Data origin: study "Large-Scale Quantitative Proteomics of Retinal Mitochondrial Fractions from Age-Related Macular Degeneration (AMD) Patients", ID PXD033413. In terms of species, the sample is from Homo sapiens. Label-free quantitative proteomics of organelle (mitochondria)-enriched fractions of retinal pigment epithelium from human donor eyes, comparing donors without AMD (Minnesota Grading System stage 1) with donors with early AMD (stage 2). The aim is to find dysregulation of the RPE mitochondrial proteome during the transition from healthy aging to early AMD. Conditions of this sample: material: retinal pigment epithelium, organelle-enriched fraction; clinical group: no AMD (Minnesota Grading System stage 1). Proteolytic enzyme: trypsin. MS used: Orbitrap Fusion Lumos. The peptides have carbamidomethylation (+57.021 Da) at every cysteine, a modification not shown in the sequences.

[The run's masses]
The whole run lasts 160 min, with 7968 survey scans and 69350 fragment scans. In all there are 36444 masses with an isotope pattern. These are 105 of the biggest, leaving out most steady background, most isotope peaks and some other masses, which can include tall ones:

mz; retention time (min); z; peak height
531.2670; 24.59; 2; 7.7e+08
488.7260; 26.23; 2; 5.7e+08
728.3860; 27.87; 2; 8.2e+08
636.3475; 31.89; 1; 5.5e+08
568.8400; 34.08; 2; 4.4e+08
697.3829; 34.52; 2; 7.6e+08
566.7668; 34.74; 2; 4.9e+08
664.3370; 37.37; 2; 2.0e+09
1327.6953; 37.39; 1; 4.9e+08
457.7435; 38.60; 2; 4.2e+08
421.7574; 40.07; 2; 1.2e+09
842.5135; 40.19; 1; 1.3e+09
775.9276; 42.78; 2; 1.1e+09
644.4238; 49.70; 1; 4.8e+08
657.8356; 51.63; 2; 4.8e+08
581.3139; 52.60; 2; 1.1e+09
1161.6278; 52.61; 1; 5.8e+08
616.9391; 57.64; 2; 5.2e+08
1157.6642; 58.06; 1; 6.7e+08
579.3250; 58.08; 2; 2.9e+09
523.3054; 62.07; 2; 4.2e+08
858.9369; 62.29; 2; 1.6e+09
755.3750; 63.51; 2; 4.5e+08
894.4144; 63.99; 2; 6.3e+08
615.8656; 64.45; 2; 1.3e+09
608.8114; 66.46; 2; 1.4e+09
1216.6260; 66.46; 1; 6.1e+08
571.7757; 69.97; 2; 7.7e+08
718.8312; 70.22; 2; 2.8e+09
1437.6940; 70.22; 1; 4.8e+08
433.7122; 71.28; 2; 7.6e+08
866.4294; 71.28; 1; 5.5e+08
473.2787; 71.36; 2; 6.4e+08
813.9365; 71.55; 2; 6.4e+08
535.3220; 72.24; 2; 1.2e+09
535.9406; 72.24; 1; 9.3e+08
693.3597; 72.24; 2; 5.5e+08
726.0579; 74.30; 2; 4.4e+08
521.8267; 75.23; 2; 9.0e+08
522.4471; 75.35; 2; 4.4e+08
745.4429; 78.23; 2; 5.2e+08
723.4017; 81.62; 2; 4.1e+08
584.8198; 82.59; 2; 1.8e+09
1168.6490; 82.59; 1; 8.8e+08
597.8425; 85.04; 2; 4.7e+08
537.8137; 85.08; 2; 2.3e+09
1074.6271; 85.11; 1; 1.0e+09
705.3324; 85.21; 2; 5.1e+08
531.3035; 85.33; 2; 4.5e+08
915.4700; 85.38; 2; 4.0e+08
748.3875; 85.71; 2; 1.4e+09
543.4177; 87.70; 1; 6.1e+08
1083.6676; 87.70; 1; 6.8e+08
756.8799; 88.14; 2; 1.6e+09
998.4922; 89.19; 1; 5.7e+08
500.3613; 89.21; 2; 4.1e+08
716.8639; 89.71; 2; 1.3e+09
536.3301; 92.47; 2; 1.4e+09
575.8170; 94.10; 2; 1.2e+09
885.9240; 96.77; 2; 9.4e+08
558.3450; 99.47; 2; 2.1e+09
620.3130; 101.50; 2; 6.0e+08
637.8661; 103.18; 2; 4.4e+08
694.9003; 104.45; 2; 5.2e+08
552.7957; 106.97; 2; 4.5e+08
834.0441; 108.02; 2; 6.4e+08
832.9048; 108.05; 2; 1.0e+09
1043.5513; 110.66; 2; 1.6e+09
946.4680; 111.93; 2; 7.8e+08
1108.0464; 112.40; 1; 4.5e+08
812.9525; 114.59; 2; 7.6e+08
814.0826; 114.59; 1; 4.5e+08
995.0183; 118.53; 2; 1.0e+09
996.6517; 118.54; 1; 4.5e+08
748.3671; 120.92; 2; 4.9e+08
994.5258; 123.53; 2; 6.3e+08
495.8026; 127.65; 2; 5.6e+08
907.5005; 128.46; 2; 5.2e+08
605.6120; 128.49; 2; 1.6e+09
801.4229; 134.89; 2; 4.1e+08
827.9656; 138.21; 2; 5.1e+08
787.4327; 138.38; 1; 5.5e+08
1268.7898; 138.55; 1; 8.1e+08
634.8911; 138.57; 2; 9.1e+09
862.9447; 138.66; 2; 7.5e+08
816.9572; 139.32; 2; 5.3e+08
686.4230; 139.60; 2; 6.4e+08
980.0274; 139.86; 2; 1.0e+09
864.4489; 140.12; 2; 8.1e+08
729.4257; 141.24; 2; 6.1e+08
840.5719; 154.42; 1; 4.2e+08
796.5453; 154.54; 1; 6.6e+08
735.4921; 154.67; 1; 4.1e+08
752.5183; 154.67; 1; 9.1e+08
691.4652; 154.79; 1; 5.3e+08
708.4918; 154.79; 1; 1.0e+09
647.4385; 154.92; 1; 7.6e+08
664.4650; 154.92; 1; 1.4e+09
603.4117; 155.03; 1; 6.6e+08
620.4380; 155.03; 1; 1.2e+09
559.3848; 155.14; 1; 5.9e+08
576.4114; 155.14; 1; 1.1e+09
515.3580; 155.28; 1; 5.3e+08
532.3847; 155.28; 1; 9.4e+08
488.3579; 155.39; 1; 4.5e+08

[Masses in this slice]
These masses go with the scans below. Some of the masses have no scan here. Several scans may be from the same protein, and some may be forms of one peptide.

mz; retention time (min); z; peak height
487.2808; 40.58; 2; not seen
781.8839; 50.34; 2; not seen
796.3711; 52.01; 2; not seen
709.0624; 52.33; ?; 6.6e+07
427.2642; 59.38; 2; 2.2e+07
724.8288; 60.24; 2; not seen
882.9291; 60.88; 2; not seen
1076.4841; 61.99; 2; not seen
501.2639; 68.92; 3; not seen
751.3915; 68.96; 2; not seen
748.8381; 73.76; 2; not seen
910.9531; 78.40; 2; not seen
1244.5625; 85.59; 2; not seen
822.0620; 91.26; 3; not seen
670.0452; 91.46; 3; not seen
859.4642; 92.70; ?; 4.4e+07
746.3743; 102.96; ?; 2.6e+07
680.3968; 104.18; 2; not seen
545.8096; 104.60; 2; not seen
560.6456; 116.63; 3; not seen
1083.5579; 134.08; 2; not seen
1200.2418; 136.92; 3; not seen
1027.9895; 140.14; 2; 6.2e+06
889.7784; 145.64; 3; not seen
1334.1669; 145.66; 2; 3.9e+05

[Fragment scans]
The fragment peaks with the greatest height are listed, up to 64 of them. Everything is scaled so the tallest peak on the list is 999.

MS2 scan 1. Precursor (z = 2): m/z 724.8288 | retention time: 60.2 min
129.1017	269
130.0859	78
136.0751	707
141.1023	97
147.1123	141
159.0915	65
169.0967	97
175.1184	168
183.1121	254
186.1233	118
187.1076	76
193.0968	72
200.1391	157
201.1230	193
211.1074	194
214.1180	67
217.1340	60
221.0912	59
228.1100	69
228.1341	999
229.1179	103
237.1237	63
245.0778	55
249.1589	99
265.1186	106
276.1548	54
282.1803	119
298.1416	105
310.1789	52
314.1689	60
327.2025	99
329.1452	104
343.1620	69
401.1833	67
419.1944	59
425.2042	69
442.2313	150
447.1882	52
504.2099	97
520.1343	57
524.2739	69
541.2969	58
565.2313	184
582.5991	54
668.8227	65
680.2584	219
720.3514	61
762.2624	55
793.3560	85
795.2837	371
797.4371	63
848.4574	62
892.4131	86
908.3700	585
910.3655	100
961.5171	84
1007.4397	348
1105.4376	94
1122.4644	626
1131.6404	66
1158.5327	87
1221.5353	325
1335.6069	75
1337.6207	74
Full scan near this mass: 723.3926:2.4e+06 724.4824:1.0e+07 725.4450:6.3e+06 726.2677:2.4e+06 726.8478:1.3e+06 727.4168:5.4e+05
Potential peptides:
1) LNVDVIDDCEEK | 99%
Source protein: Cone cGMP-specific 3',5'-cyclic phosphodiesterase subunit alpha' (PDE6C, P51160)
Assigned peaks:
ion	m/z
b2	228.1341
y9	1122.4644
y7	908.3700
y6	795.2837
y8	1007.4397
y10	1221.5353
y1-H2O	129.1017
y5	680.2584
b2-NH3	211.1074
internal ID-CO	201.1230
y4	565.2313
a2	200.1391
b4	442.2313
y1	147.1123
internal NV-CO	186.1233
internal NVD	329.1452
internal ID	229.1179
b3	327.2025
y9-NH3	1105.4376
y1-NH3	130.0859
b4-NH3	425.2042
b5-NH3	524.2739
internal NV	214.1180
internal VDV	314.1689
b5	541.2969
internal DDCE	520.1343
y2	276.1548
b3-NH3	310.1789

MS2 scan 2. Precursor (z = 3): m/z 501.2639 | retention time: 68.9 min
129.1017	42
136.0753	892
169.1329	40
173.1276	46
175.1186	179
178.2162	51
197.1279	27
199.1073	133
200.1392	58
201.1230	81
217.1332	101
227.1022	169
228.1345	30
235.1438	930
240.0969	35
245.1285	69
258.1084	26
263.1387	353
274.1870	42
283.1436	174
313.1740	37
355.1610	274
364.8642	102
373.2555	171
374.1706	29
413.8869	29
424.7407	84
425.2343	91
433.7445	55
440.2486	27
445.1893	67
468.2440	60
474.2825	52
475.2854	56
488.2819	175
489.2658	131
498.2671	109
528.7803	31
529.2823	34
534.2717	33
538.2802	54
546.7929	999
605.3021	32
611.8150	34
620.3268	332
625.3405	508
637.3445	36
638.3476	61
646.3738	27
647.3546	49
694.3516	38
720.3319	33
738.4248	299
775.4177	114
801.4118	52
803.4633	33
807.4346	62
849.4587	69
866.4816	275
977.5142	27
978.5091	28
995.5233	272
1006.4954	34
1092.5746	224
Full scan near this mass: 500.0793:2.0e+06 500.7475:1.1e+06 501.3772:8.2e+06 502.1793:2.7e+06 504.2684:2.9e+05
Potential peptides:
1) VYFPEQIHDVVR | 99%
Source protein: Neutral cholesterol ester hydrolase 1 (NCEH1, Q6PIU2)
Assigned peaks:
ion	m/z
y9++	546.7929
a2	235.1438
immonium Y	136.0753
y5	625.3405
b2	263.1387
y10++	620.3268
y6	738.4248
y7	866.4816
internal PEQ	355.1610
y8	995.5233
y9	1092.5746
y1	175.1186
y4	488.2819
y3	373.2555
internal PE	227.1022
internal PE-CO	199.1073
y8-H2O++	489.2658
y8++	498.2671
y9+++	364.8642
y7-NH3++	425.2343
y7-H2O++	424.7407
b2-H2O	245.1285
y7-NH3	849.4587
y11+++	468.2440
y7++	433.7445
y9-NH3++	538.2802
y2	274.1870
y5++	313.1740
internal EQ-H2O	240.0969
y10-NH3++	611.8150
internal PEQIHD	720.3319
internal PEQIH	605.3021
internal FPE	374.1706
y10+++	413.8869
y8-H2O iso1	978.5091
y8-H2O	977.5142
internal EQ	258.1084

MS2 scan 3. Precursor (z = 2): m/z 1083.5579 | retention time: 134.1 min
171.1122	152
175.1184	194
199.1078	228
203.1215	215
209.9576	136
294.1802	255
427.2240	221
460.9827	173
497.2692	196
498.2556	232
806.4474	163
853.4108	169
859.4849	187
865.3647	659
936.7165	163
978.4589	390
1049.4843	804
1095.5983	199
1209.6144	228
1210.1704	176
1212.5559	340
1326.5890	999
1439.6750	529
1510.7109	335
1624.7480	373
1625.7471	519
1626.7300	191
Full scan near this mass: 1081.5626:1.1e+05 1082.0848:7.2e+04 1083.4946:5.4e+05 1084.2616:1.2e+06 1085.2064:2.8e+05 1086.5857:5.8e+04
Potential peptides: unassigned
Several fragments fit a peptide of similar m/z: MVPTINAINYALGNEMVCR (2+, m/z 1083.53): y1 175.1184, y7 865.3647, y9 1049.4843, y10 1212.5559, y11 1326.5890, y12 1439.6750, y13 1510.7109, y14 1624.7480

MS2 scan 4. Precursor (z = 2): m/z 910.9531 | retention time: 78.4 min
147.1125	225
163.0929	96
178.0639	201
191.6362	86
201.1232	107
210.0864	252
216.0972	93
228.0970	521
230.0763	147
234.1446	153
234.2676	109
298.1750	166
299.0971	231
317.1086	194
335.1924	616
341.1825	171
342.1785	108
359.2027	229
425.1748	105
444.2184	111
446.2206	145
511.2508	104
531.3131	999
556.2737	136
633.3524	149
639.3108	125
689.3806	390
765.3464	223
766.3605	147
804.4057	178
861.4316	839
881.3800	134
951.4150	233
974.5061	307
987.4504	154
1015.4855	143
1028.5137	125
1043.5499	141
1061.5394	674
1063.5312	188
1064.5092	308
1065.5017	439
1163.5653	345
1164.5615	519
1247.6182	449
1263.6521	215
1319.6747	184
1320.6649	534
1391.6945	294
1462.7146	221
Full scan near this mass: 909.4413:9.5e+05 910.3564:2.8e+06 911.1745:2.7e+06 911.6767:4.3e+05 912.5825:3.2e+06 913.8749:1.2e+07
Potential peptides:
1) GSTLSQWSLGN[Deamidated]GTPVTSK | 99%
Source protein: Endoplasmic reticulum metallopeptidase 1 (ERMP1, Q7Z2K6)
Assigned peaks:
ion	m/z
y5	531.3131
y9	861.4316
y11	1061.5394
y3	335.1924
b3-H2O	228.0970
y12	1247.6182
y7	689.3806
y10	974.5061
y1	147.1125
y14	1462.7146
y8	804.4057
b4-H2O	341.1825
internal TPV	298.1750
y2	234.1446
internal GN[Deamidated]G	230.0763
b5	446.2206
y11-H2O	1043.5499
b6-H2O	556.2737
internal LS	201.1232
internal SQ	216.0972

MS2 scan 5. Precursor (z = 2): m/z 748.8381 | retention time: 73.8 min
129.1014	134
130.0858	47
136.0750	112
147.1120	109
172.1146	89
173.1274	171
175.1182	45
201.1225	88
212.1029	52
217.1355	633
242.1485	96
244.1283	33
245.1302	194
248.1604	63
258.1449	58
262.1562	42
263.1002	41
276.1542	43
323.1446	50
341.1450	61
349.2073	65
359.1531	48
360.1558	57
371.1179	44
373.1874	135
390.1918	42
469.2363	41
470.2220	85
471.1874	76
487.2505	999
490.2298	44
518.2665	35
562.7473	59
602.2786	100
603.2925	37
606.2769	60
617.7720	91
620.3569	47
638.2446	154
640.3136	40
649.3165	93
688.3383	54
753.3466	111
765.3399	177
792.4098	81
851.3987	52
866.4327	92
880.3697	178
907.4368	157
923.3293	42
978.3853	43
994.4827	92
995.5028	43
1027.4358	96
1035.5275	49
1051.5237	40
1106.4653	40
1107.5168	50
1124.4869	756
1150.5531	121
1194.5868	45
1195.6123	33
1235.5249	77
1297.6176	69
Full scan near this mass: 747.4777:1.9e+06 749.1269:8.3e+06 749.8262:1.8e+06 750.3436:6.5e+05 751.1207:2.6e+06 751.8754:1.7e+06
Potential peptides:
1) MLQPFDYDPNEK | 99%
Source protein: Vesicle-associated membrane protein-associated protein A (VAPA, Q9P0L0) (or a close relative)
Assigned peaks:
ion	m/z
y4	487.2505
y9	1124.4869
a2	217.1355
b2	245.1302
y7	880.3697
y6	765.3399
internal PFDYD	638.2446
b3	373.1874
y1-H2O	129.1014
immonium Y	136.0750
y1	147.1120
y5	602.2786
internal LQ	242.1485
y8	1027.4358
y10-H2O++	617.7720
y4-NH3	470.2220
y10-NH3	1235.5249
internal PNE	341.1450
y9++	562.7473
y2-H2O	258.1449
internal PFD	360.1558
internal PN	212.1029
y1-NH3	130.0858
y2	276.1542
y3	390.1918
y4-H2O	469.2363
internal FD	263.1002
y9-H2O	1106.4653

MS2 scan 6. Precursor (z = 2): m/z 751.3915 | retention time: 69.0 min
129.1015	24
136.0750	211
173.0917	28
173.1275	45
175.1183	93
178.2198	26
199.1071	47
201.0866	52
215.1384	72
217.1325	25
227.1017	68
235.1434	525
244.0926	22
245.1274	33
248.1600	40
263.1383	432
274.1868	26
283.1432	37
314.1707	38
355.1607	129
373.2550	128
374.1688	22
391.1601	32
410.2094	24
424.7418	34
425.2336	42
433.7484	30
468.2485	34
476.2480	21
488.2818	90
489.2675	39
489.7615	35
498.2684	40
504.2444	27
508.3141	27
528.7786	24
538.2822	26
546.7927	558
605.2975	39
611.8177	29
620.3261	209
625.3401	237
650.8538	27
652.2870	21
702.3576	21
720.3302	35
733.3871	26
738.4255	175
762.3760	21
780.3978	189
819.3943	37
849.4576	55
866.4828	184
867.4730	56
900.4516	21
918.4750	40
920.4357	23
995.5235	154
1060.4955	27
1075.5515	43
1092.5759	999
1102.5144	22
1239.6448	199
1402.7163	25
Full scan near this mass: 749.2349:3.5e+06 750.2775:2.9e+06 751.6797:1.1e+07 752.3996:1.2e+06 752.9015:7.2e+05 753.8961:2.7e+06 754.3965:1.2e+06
The same neutral mass as scan 2, at another charge and at about the same time. Shared peaks include scan 2's y6, y7, y7++, y8, y8++, y9, y9++ and y10++.
Potential peptides:
1) VYFPEQIHDVVR | 99%
Source protein: Neutral cholesterol ester hydrolase 1 (NCEH1, Q6PIU2)
Assigned peaks:
ion	m/z
y9	1092.5759
y9++	546.7927
a2	235.1434
b2	263.1383
y5	625.3401
immonium Y	136.0750
y10++	620.3261
y10	1239.6448
y7	866.4828
y6	738.4255
y8	995.5235
internal PEQ	355.1607
y3	373.2550
y1	175.1183
y4	488.2818
internal PE	227.1017
y7-NH3	849.4576
internal PE-CO	199.1071
y9-NH3	1075.5515
y7-NH3++	425.2336
y8++	498.2684
internal DVV	314.1707
internal PEQIHD	720.3302
y7-H2O++	424.7418
b2-H2O	245.1274
y7++	433.7484
y10-NH3++	611.8177
y9-NH3++	538.2822
y2	274.1868
y11	1402.7163
b3	410.2094
internal FPE	374.1688

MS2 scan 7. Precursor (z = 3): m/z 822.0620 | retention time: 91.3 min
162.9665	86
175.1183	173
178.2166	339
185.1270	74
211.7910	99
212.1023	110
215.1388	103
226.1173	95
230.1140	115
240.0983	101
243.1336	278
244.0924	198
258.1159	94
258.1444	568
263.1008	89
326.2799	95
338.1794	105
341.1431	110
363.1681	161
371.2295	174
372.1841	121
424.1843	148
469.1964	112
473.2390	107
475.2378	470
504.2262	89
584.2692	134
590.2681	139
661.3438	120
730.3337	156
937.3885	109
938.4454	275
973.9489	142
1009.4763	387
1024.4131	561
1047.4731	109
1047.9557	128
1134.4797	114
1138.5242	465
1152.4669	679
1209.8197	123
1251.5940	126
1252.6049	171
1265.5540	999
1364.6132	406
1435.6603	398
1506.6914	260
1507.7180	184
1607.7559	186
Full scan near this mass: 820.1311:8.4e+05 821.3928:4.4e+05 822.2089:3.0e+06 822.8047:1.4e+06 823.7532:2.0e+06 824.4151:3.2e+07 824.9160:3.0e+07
Potential peptides:
1) SGILEQTGATAAVLQSDTMDHYR | 99%
Source protein: Acidic fibroblast growth factor intracellular-binding protein (FIBP, O43427)
Assigned peaks:
ion	m/z
y10	1265.5540
y9	1152.4669
b3	258.1444
y8	1024.4131
y3	475.2378
y11	1364.6132
y12	1435.6603
internal LE	243.1336
y13	1506.6914
y14	1607.7559
b4	371.2295
y1	175.1183
y18-H2O++	973.9489
y4	590.2681
internal QT	230.1140
y9-H2O	1134.4797
y7++	469.1964
internal QT-H2O	212.1023
y7	937.3885
y19++	1047.4731
y2	338.1794
internal LE-CO	215.1388

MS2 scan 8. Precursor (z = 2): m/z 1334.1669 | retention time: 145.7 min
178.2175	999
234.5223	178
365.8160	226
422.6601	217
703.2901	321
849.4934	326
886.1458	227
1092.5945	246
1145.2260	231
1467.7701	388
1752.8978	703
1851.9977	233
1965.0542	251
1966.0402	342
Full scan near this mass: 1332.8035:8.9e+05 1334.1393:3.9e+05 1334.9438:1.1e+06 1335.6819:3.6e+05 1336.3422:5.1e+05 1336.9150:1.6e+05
Potential peptides:
1) DSEASNVLVGEVDFLDQPFIAFVR | 90%
Source protein: Electrogenic sodium bicarbonate cotransporter 4 (SLC4A5, Q9BY07)
Assigned peaks:
ion	m/z
y15	1752.8978
y12	1467.7701
y7	849.4934
b7	703.2901
y17	1965.0542
y9	1092.5945

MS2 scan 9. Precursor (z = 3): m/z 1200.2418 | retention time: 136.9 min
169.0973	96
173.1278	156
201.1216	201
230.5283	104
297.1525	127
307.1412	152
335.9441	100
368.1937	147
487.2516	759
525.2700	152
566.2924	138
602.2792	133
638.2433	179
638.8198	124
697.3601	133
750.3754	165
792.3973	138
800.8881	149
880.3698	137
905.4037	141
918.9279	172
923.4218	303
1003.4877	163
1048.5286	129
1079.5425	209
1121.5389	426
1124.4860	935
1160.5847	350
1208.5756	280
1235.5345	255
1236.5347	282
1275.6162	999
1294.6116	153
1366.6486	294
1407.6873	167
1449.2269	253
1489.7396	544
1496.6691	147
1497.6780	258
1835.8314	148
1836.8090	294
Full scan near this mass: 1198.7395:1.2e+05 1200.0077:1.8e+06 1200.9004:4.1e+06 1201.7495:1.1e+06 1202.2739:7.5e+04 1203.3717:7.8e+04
Against scan 5, the neutral mass is about 2102.04 Da heavier. Recurring here: scan 5's y4, y5, y7 and y9.
Potential peptides:
1) YCVRPNSGIIDPGSTVTVSVMLQPFDYDPNEK | 60%
Source protein: Vesicle-associated membrane protein-associated protein A (VAPA, Q9P0L0), if the peptide is right
Assigned peaks:
ion	m/z
b11	1275.6162
y9	1124.4860
y4	487.2516
b10	1160.5847
y12 iso1	1497.6780
internal PFDYD	638.2433
y12	1496.6691
y7	880.3698
y5	602.2792

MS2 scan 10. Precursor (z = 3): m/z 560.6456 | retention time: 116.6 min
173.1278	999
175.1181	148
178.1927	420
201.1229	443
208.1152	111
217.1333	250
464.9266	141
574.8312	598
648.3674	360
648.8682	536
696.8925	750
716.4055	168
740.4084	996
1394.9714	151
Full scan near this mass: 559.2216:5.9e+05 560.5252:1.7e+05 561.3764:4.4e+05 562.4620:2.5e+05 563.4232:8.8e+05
Potential peptides:
1) SLSPFYLRPPSFLR | 90%
Source protein: Alpha-crystallin B chain (CRYAB, P02511)
Assigned peaks:
ion	m/z
a2	173.1278
y12++	740.4084
y11++	696.8925
y9++	574.8312
y10++ iso1	648.8682
b2	201.1229
y10++	648.3674
y6	716.4055
y1	175.1181
y11+++	464.9266

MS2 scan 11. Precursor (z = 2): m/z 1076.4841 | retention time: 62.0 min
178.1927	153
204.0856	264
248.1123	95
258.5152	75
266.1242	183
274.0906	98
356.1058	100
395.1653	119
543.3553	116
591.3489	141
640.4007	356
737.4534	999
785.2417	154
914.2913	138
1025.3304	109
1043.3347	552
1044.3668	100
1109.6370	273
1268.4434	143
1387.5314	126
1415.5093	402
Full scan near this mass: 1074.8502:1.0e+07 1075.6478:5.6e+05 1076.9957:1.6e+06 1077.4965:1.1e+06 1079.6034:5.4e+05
Potential peptides:
1) GAHEDCDEEPQFPPPSVIK | 99%
Source protein: Electrogenic sodium bicarbonate cotransporter 4 (SLC4A5, Q9BY07)
Assigned peaks:
ion	m/z
y7	737.4534
b9	1043.3347
b12	1415.5093
y6	640.4007
y10	1109.6370
b3	266.1242
b7	785.2417
b11	1268.4434
internal PPPSVI	591.3489
b8	914.2913
b4	395.1653
b9-H2O	1025.3304
b3-H2O	248.1123

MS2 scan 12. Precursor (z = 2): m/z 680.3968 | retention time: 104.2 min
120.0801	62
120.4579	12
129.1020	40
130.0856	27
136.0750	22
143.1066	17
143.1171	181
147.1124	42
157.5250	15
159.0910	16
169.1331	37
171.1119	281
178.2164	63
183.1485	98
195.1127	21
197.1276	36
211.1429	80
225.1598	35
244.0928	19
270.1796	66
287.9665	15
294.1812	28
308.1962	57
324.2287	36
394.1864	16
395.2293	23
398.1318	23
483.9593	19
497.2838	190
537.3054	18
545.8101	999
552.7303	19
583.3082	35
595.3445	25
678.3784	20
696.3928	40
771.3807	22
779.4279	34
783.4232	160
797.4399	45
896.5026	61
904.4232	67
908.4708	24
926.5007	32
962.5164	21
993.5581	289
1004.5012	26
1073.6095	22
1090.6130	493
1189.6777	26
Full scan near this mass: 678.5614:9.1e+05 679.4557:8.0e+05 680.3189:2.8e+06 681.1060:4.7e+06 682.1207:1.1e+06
Potential peptides:
1) AVVPPISLSTTFK | 99%
Source protein: Cystathionine gamma-lyase (CTH, P32929)
Assigned peaks:
ion	m/z
y10++	545.8101
y10	1090.6130
y9	993.5581
b2	171.1119
y9++	497.2838
a2	143.1171
y7	783.4232
internal PI-CO	183.1485
internal PI	211.1429
b3	270.1796
immonium F	120.0801
y8	896.5026
internal PPI	308.1962
y1	147.1124
y1-H2O	129.1020
y6	696.3928
internal VP-CO	169.1331
internal VP	197.1276
y5	583.3082
y2	294.1812
y1-NH3	130.0856
y11	1189.6777
y11++	595.3445
y3	395.2293
internal PP	195.1127
y6-H2O	678.3784

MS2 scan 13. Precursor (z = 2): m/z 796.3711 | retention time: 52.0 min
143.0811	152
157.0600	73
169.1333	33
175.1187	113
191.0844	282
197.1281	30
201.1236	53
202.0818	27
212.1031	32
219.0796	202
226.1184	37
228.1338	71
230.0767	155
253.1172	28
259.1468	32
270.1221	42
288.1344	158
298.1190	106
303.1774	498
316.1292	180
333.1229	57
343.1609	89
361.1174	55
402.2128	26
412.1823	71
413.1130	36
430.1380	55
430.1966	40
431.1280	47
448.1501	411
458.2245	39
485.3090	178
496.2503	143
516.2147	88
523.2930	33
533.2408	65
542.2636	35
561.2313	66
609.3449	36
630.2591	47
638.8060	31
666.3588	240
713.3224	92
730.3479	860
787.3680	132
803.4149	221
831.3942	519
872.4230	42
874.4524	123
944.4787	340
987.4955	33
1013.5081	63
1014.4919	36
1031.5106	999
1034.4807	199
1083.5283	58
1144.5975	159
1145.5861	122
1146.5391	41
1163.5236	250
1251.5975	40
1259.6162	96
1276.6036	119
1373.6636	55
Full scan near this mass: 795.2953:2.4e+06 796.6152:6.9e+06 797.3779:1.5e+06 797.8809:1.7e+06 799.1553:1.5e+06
Potential peptides:
1) SMNDISLTPNTDQR | 99%
Source protein: Electrogenic sodium bicarbonate cotransporter 4 (SLC4A5, Q9BY07)
Assigned peaks:
ion	m/z
y9	1031.5106
y6	730.3479
y7	831.3942
y2	303.1774
b4	448.1501
y8	944.4787
a2	191.0844
b2	219.0796
y10	1144.5975
internal ND	230.0767
precursor-H2O++	787.3680
y1	175.1187
y11	1259.6162
y6-NH3	713.3224
internal NDI	343.1609
b5	561.2313
a5	533.2408
y9-H2O	1013.5081
b3	333.1229
internal MND	361.1174
y12	1373.6636
b4-H2O	430.1380
internal IS	201.1236
b6-H2O	630.2591
y9-NH3	1014.4919
internal PN	212.1031
internal ND-CO	202.0818

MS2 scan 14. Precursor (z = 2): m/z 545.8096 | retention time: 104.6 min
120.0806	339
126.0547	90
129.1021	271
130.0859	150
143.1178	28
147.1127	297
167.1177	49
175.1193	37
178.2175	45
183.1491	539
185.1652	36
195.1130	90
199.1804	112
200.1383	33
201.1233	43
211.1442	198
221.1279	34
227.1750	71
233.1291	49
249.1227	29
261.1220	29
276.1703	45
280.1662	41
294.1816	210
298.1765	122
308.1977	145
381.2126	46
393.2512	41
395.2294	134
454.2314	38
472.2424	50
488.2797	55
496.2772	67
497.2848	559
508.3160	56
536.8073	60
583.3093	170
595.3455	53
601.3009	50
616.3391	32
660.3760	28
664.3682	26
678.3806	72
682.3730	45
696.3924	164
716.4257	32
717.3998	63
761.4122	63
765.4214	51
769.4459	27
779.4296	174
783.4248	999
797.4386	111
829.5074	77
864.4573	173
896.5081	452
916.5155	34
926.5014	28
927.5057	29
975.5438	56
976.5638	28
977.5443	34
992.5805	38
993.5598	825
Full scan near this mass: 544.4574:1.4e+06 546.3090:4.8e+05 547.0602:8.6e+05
Compared with scan 12, this peptide measures about 269.17 Da lighter. Shared peaks include that scan's y1, y2, y5, y7, y8, y9 and y9++.
Potential peptides:
1) PPISLSTTFK | 99%
Source protein: Cystathionine gamma-lyase (CTH, P32929)
Assigned peaks:
ion	m/z
y7	783.4248
y9	993.5598
y9++	497.2848
internal PI-CO	183.1491
y8	896.5081
immonium F	120.0806
y1	147.1127
y1-H2O	129.1021
y2	294.1816
internal PI	211.1442
b8-H2O	779.4296
y5	583.3093
b7	696.3924
y1-NH3	130.0859
b3	308.1977
b4	395.2294
internal PIS	298.1765
b8	797.4386
b2	195.1130
b7-H2O	678.3806
y4	496.2772
precursor-H2O++	536.8073
b5	508.3160
y9-H2O	975.5438
y9-H2O++	488.2797
b6	595.3455
y7-H2O	765.4214
a2	167.1177
y2-H2O	276.1703
internal IS	201.1233
internal PIS-H2O	280.1662
internal TF-CO	221.1279
b9-H2O iso1	927.5057
internal TF	249.1227
b9-H2O	926.5014
a8	769.4459

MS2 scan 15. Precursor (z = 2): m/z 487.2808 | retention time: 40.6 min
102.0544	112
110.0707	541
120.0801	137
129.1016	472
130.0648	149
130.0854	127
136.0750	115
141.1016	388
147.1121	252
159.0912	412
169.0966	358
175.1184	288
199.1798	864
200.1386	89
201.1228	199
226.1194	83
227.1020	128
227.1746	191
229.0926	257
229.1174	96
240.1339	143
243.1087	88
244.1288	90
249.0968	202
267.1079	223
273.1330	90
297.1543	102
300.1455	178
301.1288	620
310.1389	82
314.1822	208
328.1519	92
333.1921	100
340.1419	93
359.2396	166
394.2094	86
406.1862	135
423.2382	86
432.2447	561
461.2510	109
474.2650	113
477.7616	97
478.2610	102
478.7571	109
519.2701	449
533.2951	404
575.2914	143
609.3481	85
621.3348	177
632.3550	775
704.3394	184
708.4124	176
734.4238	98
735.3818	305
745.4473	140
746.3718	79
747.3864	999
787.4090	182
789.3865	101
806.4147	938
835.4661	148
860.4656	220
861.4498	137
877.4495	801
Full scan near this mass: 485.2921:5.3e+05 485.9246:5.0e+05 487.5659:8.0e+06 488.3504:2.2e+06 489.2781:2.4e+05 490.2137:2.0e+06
Potential peptides:
1) LLDVTPTSK | 99%
Source protein: Cone cGMP-specific 3',5'-cyclic phosphodiesterase subunit alpha' (PDE6C, P51160)
Assigned peaks:
ion	m/z
y7	747.3864
a2	199.1798
y6	632.3550
y4	432.2447
y1-H2O	129.1016
y5	533.2951
y1	147.1121
y8	860.4656
b2	227.1746
y1-NH3	130.0854

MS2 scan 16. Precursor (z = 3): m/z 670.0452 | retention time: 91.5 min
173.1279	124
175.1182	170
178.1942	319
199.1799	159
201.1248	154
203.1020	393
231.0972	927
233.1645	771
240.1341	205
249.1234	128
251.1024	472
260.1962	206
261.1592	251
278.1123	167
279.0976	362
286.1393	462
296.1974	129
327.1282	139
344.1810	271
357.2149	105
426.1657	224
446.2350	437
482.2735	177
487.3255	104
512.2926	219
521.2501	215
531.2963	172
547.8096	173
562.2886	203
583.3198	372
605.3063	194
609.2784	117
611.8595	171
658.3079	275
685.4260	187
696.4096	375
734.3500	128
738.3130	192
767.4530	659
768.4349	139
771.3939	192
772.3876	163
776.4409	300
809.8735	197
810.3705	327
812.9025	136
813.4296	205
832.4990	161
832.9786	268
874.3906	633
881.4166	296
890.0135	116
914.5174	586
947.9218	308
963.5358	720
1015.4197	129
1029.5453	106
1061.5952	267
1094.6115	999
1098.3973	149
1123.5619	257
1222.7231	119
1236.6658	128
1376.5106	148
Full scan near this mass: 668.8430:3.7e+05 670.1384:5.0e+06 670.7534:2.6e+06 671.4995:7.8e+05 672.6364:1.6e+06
Potential peptides:
1) TEILSLEKPLLLHTGMGR | 99%
Source protein: NIF3-like protein 1 (NIF3L1, Q9GZT8)
Assigned peaks:
ion	m/z
y10	1094.6115
b2	231.0972
b8	914.5174
a2	203.1020
y14++	776.4409
y6	658.3079
b3	344.1810
y15++	832.9786
y5	521.2501
y7	771.3939
y10++	547.8096
y11++	611.8595
y1	175.1182
Likely interfering peptide: LGDVGMAELCPGLLHPSSR (3+, m/z 670.33): b3 286.1393, y4 446.2350, y9 963.5358, y10 1123.5619

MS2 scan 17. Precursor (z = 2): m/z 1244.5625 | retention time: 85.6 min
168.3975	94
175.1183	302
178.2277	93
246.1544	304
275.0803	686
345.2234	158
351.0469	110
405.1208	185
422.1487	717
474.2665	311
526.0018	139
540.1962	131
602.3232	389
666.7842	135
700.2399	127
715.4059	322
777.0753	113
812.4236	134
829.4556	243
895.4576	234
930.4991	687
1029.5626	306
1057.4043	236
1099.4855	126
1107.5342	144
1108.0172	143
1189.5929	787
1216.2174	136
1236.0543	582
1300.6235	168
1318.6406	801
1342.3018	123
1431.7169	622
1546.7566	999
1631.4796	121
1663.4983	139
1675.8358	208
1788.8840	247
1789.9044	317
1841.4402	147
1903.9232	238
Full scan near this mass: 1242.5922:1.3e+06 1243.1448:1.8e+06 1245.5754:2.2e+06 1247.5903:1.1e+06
Potential peptides:
1) CNFYDNKDLECVTNLQEVAR | 99%
Source protein: Lysosomal protective protein (CTSA, P10619)
Assigned peaks:
ion	m/z
y13	1546.7566
y11	1318.6406
y10	1189.5929
b3	422.1487
y8	930.4991
b2	275.0803
y12	1431.7169
precursor-NH3++	1236.0543
y5	602.3232
y6	715.4059
y4	474.2665
y9	1029.5626
y2	246.1544
y1	175.1183
y15	1788.8840
y7	829.4556
y16	1903.9232
b8	1057.4043
b3-NH3	405.1208
y11-H2O	1300.6235
y3	345.2234
y18++	1107.5342
y7-NH3	812.4236
b5	700.2399

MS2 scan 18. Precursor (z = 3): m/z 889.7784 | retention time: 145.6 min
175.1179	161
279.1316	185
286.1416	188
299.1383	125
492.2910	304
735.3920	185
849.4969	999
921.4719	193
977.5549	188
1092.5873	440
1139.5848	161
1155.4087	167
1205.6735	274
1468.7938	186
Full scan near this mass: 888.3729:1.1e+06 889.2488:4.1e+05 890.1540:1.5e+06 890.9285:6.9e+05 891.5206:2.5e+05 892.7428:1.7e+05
Potential peptides:
1) DSEASNVLVGEVDFLDQPFIAFVR | 90%
Source protein: Electrogenic sodium bicarbonate cotransporter 4 (SLC4A5, Q9BY07)
Assigned peaks:
ion	m/z
y7	849.4969
y9	1092.5873
y4	492.2910
y10	1205.6735
y8	977.5549
internal VGE	286.1416
y1	175.1179

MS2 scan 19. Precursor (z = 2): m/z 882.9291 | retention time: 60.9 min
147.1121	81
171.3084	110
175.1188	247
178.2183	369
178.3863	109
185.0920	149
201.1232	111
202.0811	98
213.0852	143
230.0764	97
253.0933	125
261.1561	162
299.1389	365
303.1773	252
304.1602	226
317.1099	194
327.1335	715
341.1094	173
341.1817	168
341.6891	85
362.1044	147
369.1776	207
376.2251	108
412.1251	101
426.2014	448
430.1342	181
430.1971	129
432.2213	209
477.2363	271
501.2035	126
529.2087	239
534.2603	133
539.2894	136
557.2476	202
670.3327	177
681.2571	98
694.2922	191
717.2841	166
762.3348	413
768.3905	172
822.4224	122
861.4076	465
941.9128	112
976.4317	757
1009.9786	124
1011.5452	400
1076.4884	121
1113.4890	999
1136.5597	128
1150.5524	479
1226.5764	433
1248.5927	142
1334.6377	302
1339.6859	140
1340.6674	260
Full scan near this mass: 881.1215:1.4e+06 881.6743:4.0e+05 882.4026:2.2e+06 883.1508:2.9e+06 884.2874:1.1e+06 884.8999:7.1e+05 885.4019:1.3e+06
Potential peptides:
1) YYVLLHDVSAGDEQR | 99%
Source protein: Trafficking protein particle complex subunit 8 (TRAPPC8, Q9Y2L5)
Assigned peaks:
ion	m/z
y10	1113.4890
y9	976.4317
b2	327.1335
y8	861.4076
b3	426.2014
y11	1226.5764
y7	762.3348
a2	299.1389
y2	303.1773
y1	175.1188
y3	432.2213
y10++	557.2476
y12++	670.3327
b4	539.2894
internal HD	253.0933
internal YVL	376.2251

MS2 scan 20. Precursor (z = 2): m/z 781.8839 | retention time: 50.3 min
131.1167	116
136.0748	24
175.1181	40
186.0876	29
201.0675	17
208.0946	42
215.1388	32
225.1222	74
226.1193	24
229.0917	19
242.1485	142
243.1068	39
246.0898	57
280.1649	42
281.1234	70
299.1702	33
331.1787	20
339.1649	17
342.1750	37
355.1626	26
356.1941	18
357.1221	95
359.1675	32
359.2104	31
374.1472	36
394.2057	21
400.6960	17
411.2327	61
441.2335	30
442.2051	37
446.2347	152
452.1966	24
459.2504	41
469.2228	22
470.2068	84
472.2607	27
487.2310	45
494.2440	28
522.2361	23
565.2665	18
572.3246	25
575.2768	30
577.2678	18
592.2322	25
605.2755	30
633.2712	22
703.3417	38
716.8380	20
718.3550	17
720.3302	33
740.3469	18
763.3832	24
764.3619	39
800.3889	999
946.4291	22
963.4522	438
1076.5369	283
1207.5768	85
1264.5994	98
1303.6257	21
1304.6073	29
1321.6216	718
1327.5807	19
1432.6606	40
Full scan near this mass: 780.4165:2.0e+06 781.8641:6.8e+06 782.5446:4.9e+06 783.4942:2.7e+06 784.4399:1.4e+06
Potential peptides:
1) LQGHFHCVGPASPR | 90%
Source protein: X-linked retinitis pigmentosa GTPase regulator-interacting protein 1 (RPGRIP1, Q96KN7)
Assigned peaks:
ion	m/z
y12	1321.6216
y9-NH3	963.4522
b2	242.1485
y11	1264.5994
b2-NH3	225.1222
y1	175.1181
y13-NH3	1432.6606
y3-NH3	342.1750
b3	299.1702
y12-NH3	1304.6073
internal GPA	226.1193
y12-H2O	1303.6257
y13-NH3++	716.8380

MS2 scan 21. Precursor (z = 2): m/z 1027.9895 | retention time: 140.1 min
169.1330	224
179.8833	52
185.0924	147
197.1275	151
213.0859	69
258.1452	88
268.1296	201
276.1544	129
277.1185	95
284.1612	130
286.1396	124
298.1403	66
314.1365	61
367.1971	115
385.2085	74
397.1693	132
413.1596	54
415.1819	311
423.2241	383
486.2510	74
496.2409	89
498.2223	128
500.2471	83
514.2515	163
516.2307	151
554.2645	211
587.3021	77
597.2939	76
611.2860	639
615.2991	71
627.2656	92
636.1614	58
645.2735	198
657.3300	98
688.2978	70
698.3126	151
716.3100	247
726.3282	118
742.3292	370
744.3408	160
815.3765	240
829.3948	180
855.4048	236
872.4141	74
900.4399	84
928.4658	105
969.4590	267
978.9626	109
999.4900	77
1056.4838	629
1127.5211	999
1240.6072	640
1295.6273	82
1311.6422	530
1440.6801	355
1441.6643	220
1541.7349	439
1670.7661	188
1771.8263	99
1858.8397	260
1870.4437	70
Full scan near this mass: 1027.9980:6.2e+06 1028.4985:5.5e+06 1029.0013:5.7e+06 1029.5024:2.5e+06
Potential peptides:
1) VPSTETEALASNLMGMFEK | 99%
Source protein: Rab GDP dissociation inhibitor alpha (GDI1, P31150)
Assigned peaks:
ion	m/z
y10	1127.5211
y11	1240.6072
y5	611.2860
y9	1056.4838
y12	1311.6422
y14	1541.7349
y3	423.2241
y6	742.3292
y13	1440.6801
internal PSTE	415.1819
y8	969.4590
y17	1858.8397
b8	815.3765
y7	855.4048
a2	169.1330
y4	554.2645
internal PST-H2O	268.1296
internal PSTETE	645.2735
y15	1670.7661
b5	514.2515
b7	744.3408
b2	197.1275
internal PSTET	516.2307
internal PS	185.0924
b3	284.1612
y2	276.1544
internal PST	286.1396
b7-H2O	726.3282
b4-H2O	367.1971
b9	928.4658
y16	1771.8263
internal FE	277.1185
b5-H2O	496.2409
y2-H2O	258.1452
a6	587.3021
b10	999.4900
b6-H2O	597.2939
b4	385.2085
b6	615.2991

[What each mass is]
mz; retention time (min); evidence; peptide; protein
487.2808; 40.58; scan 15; LLDVTPTSK; PDE6C
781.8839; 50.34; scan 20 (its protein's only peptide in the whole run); LQGHFHCVGPASPR; RPGRIP1 (rests on one peptide)
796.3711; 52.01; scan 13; SMNDISLTPNTDQR; SLC4A5
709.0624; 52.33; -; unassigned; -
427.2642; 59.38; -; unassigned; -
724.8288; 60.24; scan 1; LNVDVIDDCEEK; PDE6C
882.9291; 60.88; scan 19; YYVLLHDVSAGDEQR; TRAPPC8
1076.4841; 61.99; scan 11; GAHEDCDEEPQFPPPSVIK; SLC4A5
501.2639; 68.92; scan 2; VYFPEQIHDVVR; NCEH1
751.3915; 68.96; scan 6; VYFPEQIHDVVR; NCEH1
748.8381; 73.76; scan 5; MLQPFDYDPNEK; VAPA (or a close relative)
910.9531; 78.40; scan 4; GSTLSQWSLGN[Deamidated]GTPVTSK; ERMP1
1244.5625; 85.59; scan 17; CNFYDNKDLECVTNLQEVAR; CTSA
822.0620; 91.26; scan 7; SGILEQTGATAAVLQSDTMDHYR; FIBP
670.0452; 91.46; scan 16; TEILSLEKPLLLHTGMGR; NIF3L1
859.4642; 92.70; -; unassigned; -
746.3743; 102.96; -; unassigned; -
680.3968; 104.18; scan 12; AVVPPISLSTTFK; CTH
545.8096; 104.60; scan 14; PPISLSTTFK; CTH
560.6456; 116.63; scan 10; SLSPFYLRPPSFLR; CRYAB
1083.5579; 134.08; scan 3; unassigned; -
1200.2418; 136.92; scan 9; YCVRPNSGIIDPGSTVTVSVMLQPFDYDPNEK (uncertain); VAPA, if the peptide is right
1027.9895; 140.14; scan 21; VPSTETEALASNLMGMFEK; GDI1
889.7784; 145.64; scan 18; DSEASNVLVGEVDFLDQPFIAFVR; SLC4A5
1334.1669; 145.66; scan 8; DSEASNVLVGEVDFLDQPFIAFVR; SLC4A5

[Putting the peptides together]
- Scans 1 and 15: 2 peptides of Cone cGMP-specific 3',5'-cyclic phosphodiesterase subunit alpha' (PDE6C, P51160). These scans cover residues 114-122 and 477-488 of its 858 residues.
- Scans 8, 11, 13 and 18: 3 peptides of Electrogenic sodium bicarbonate cotransporter 4 (SLC4A5, Q9BY07). These scans cover residues 277-290, 301-324 and 1090-1108 of its 1137 residues.
- Scans 12 and 14: 2 peptides of Cystathionine gamma-lyase (CTH, P32929). These scans cover residues 36-48 of its 405 residues.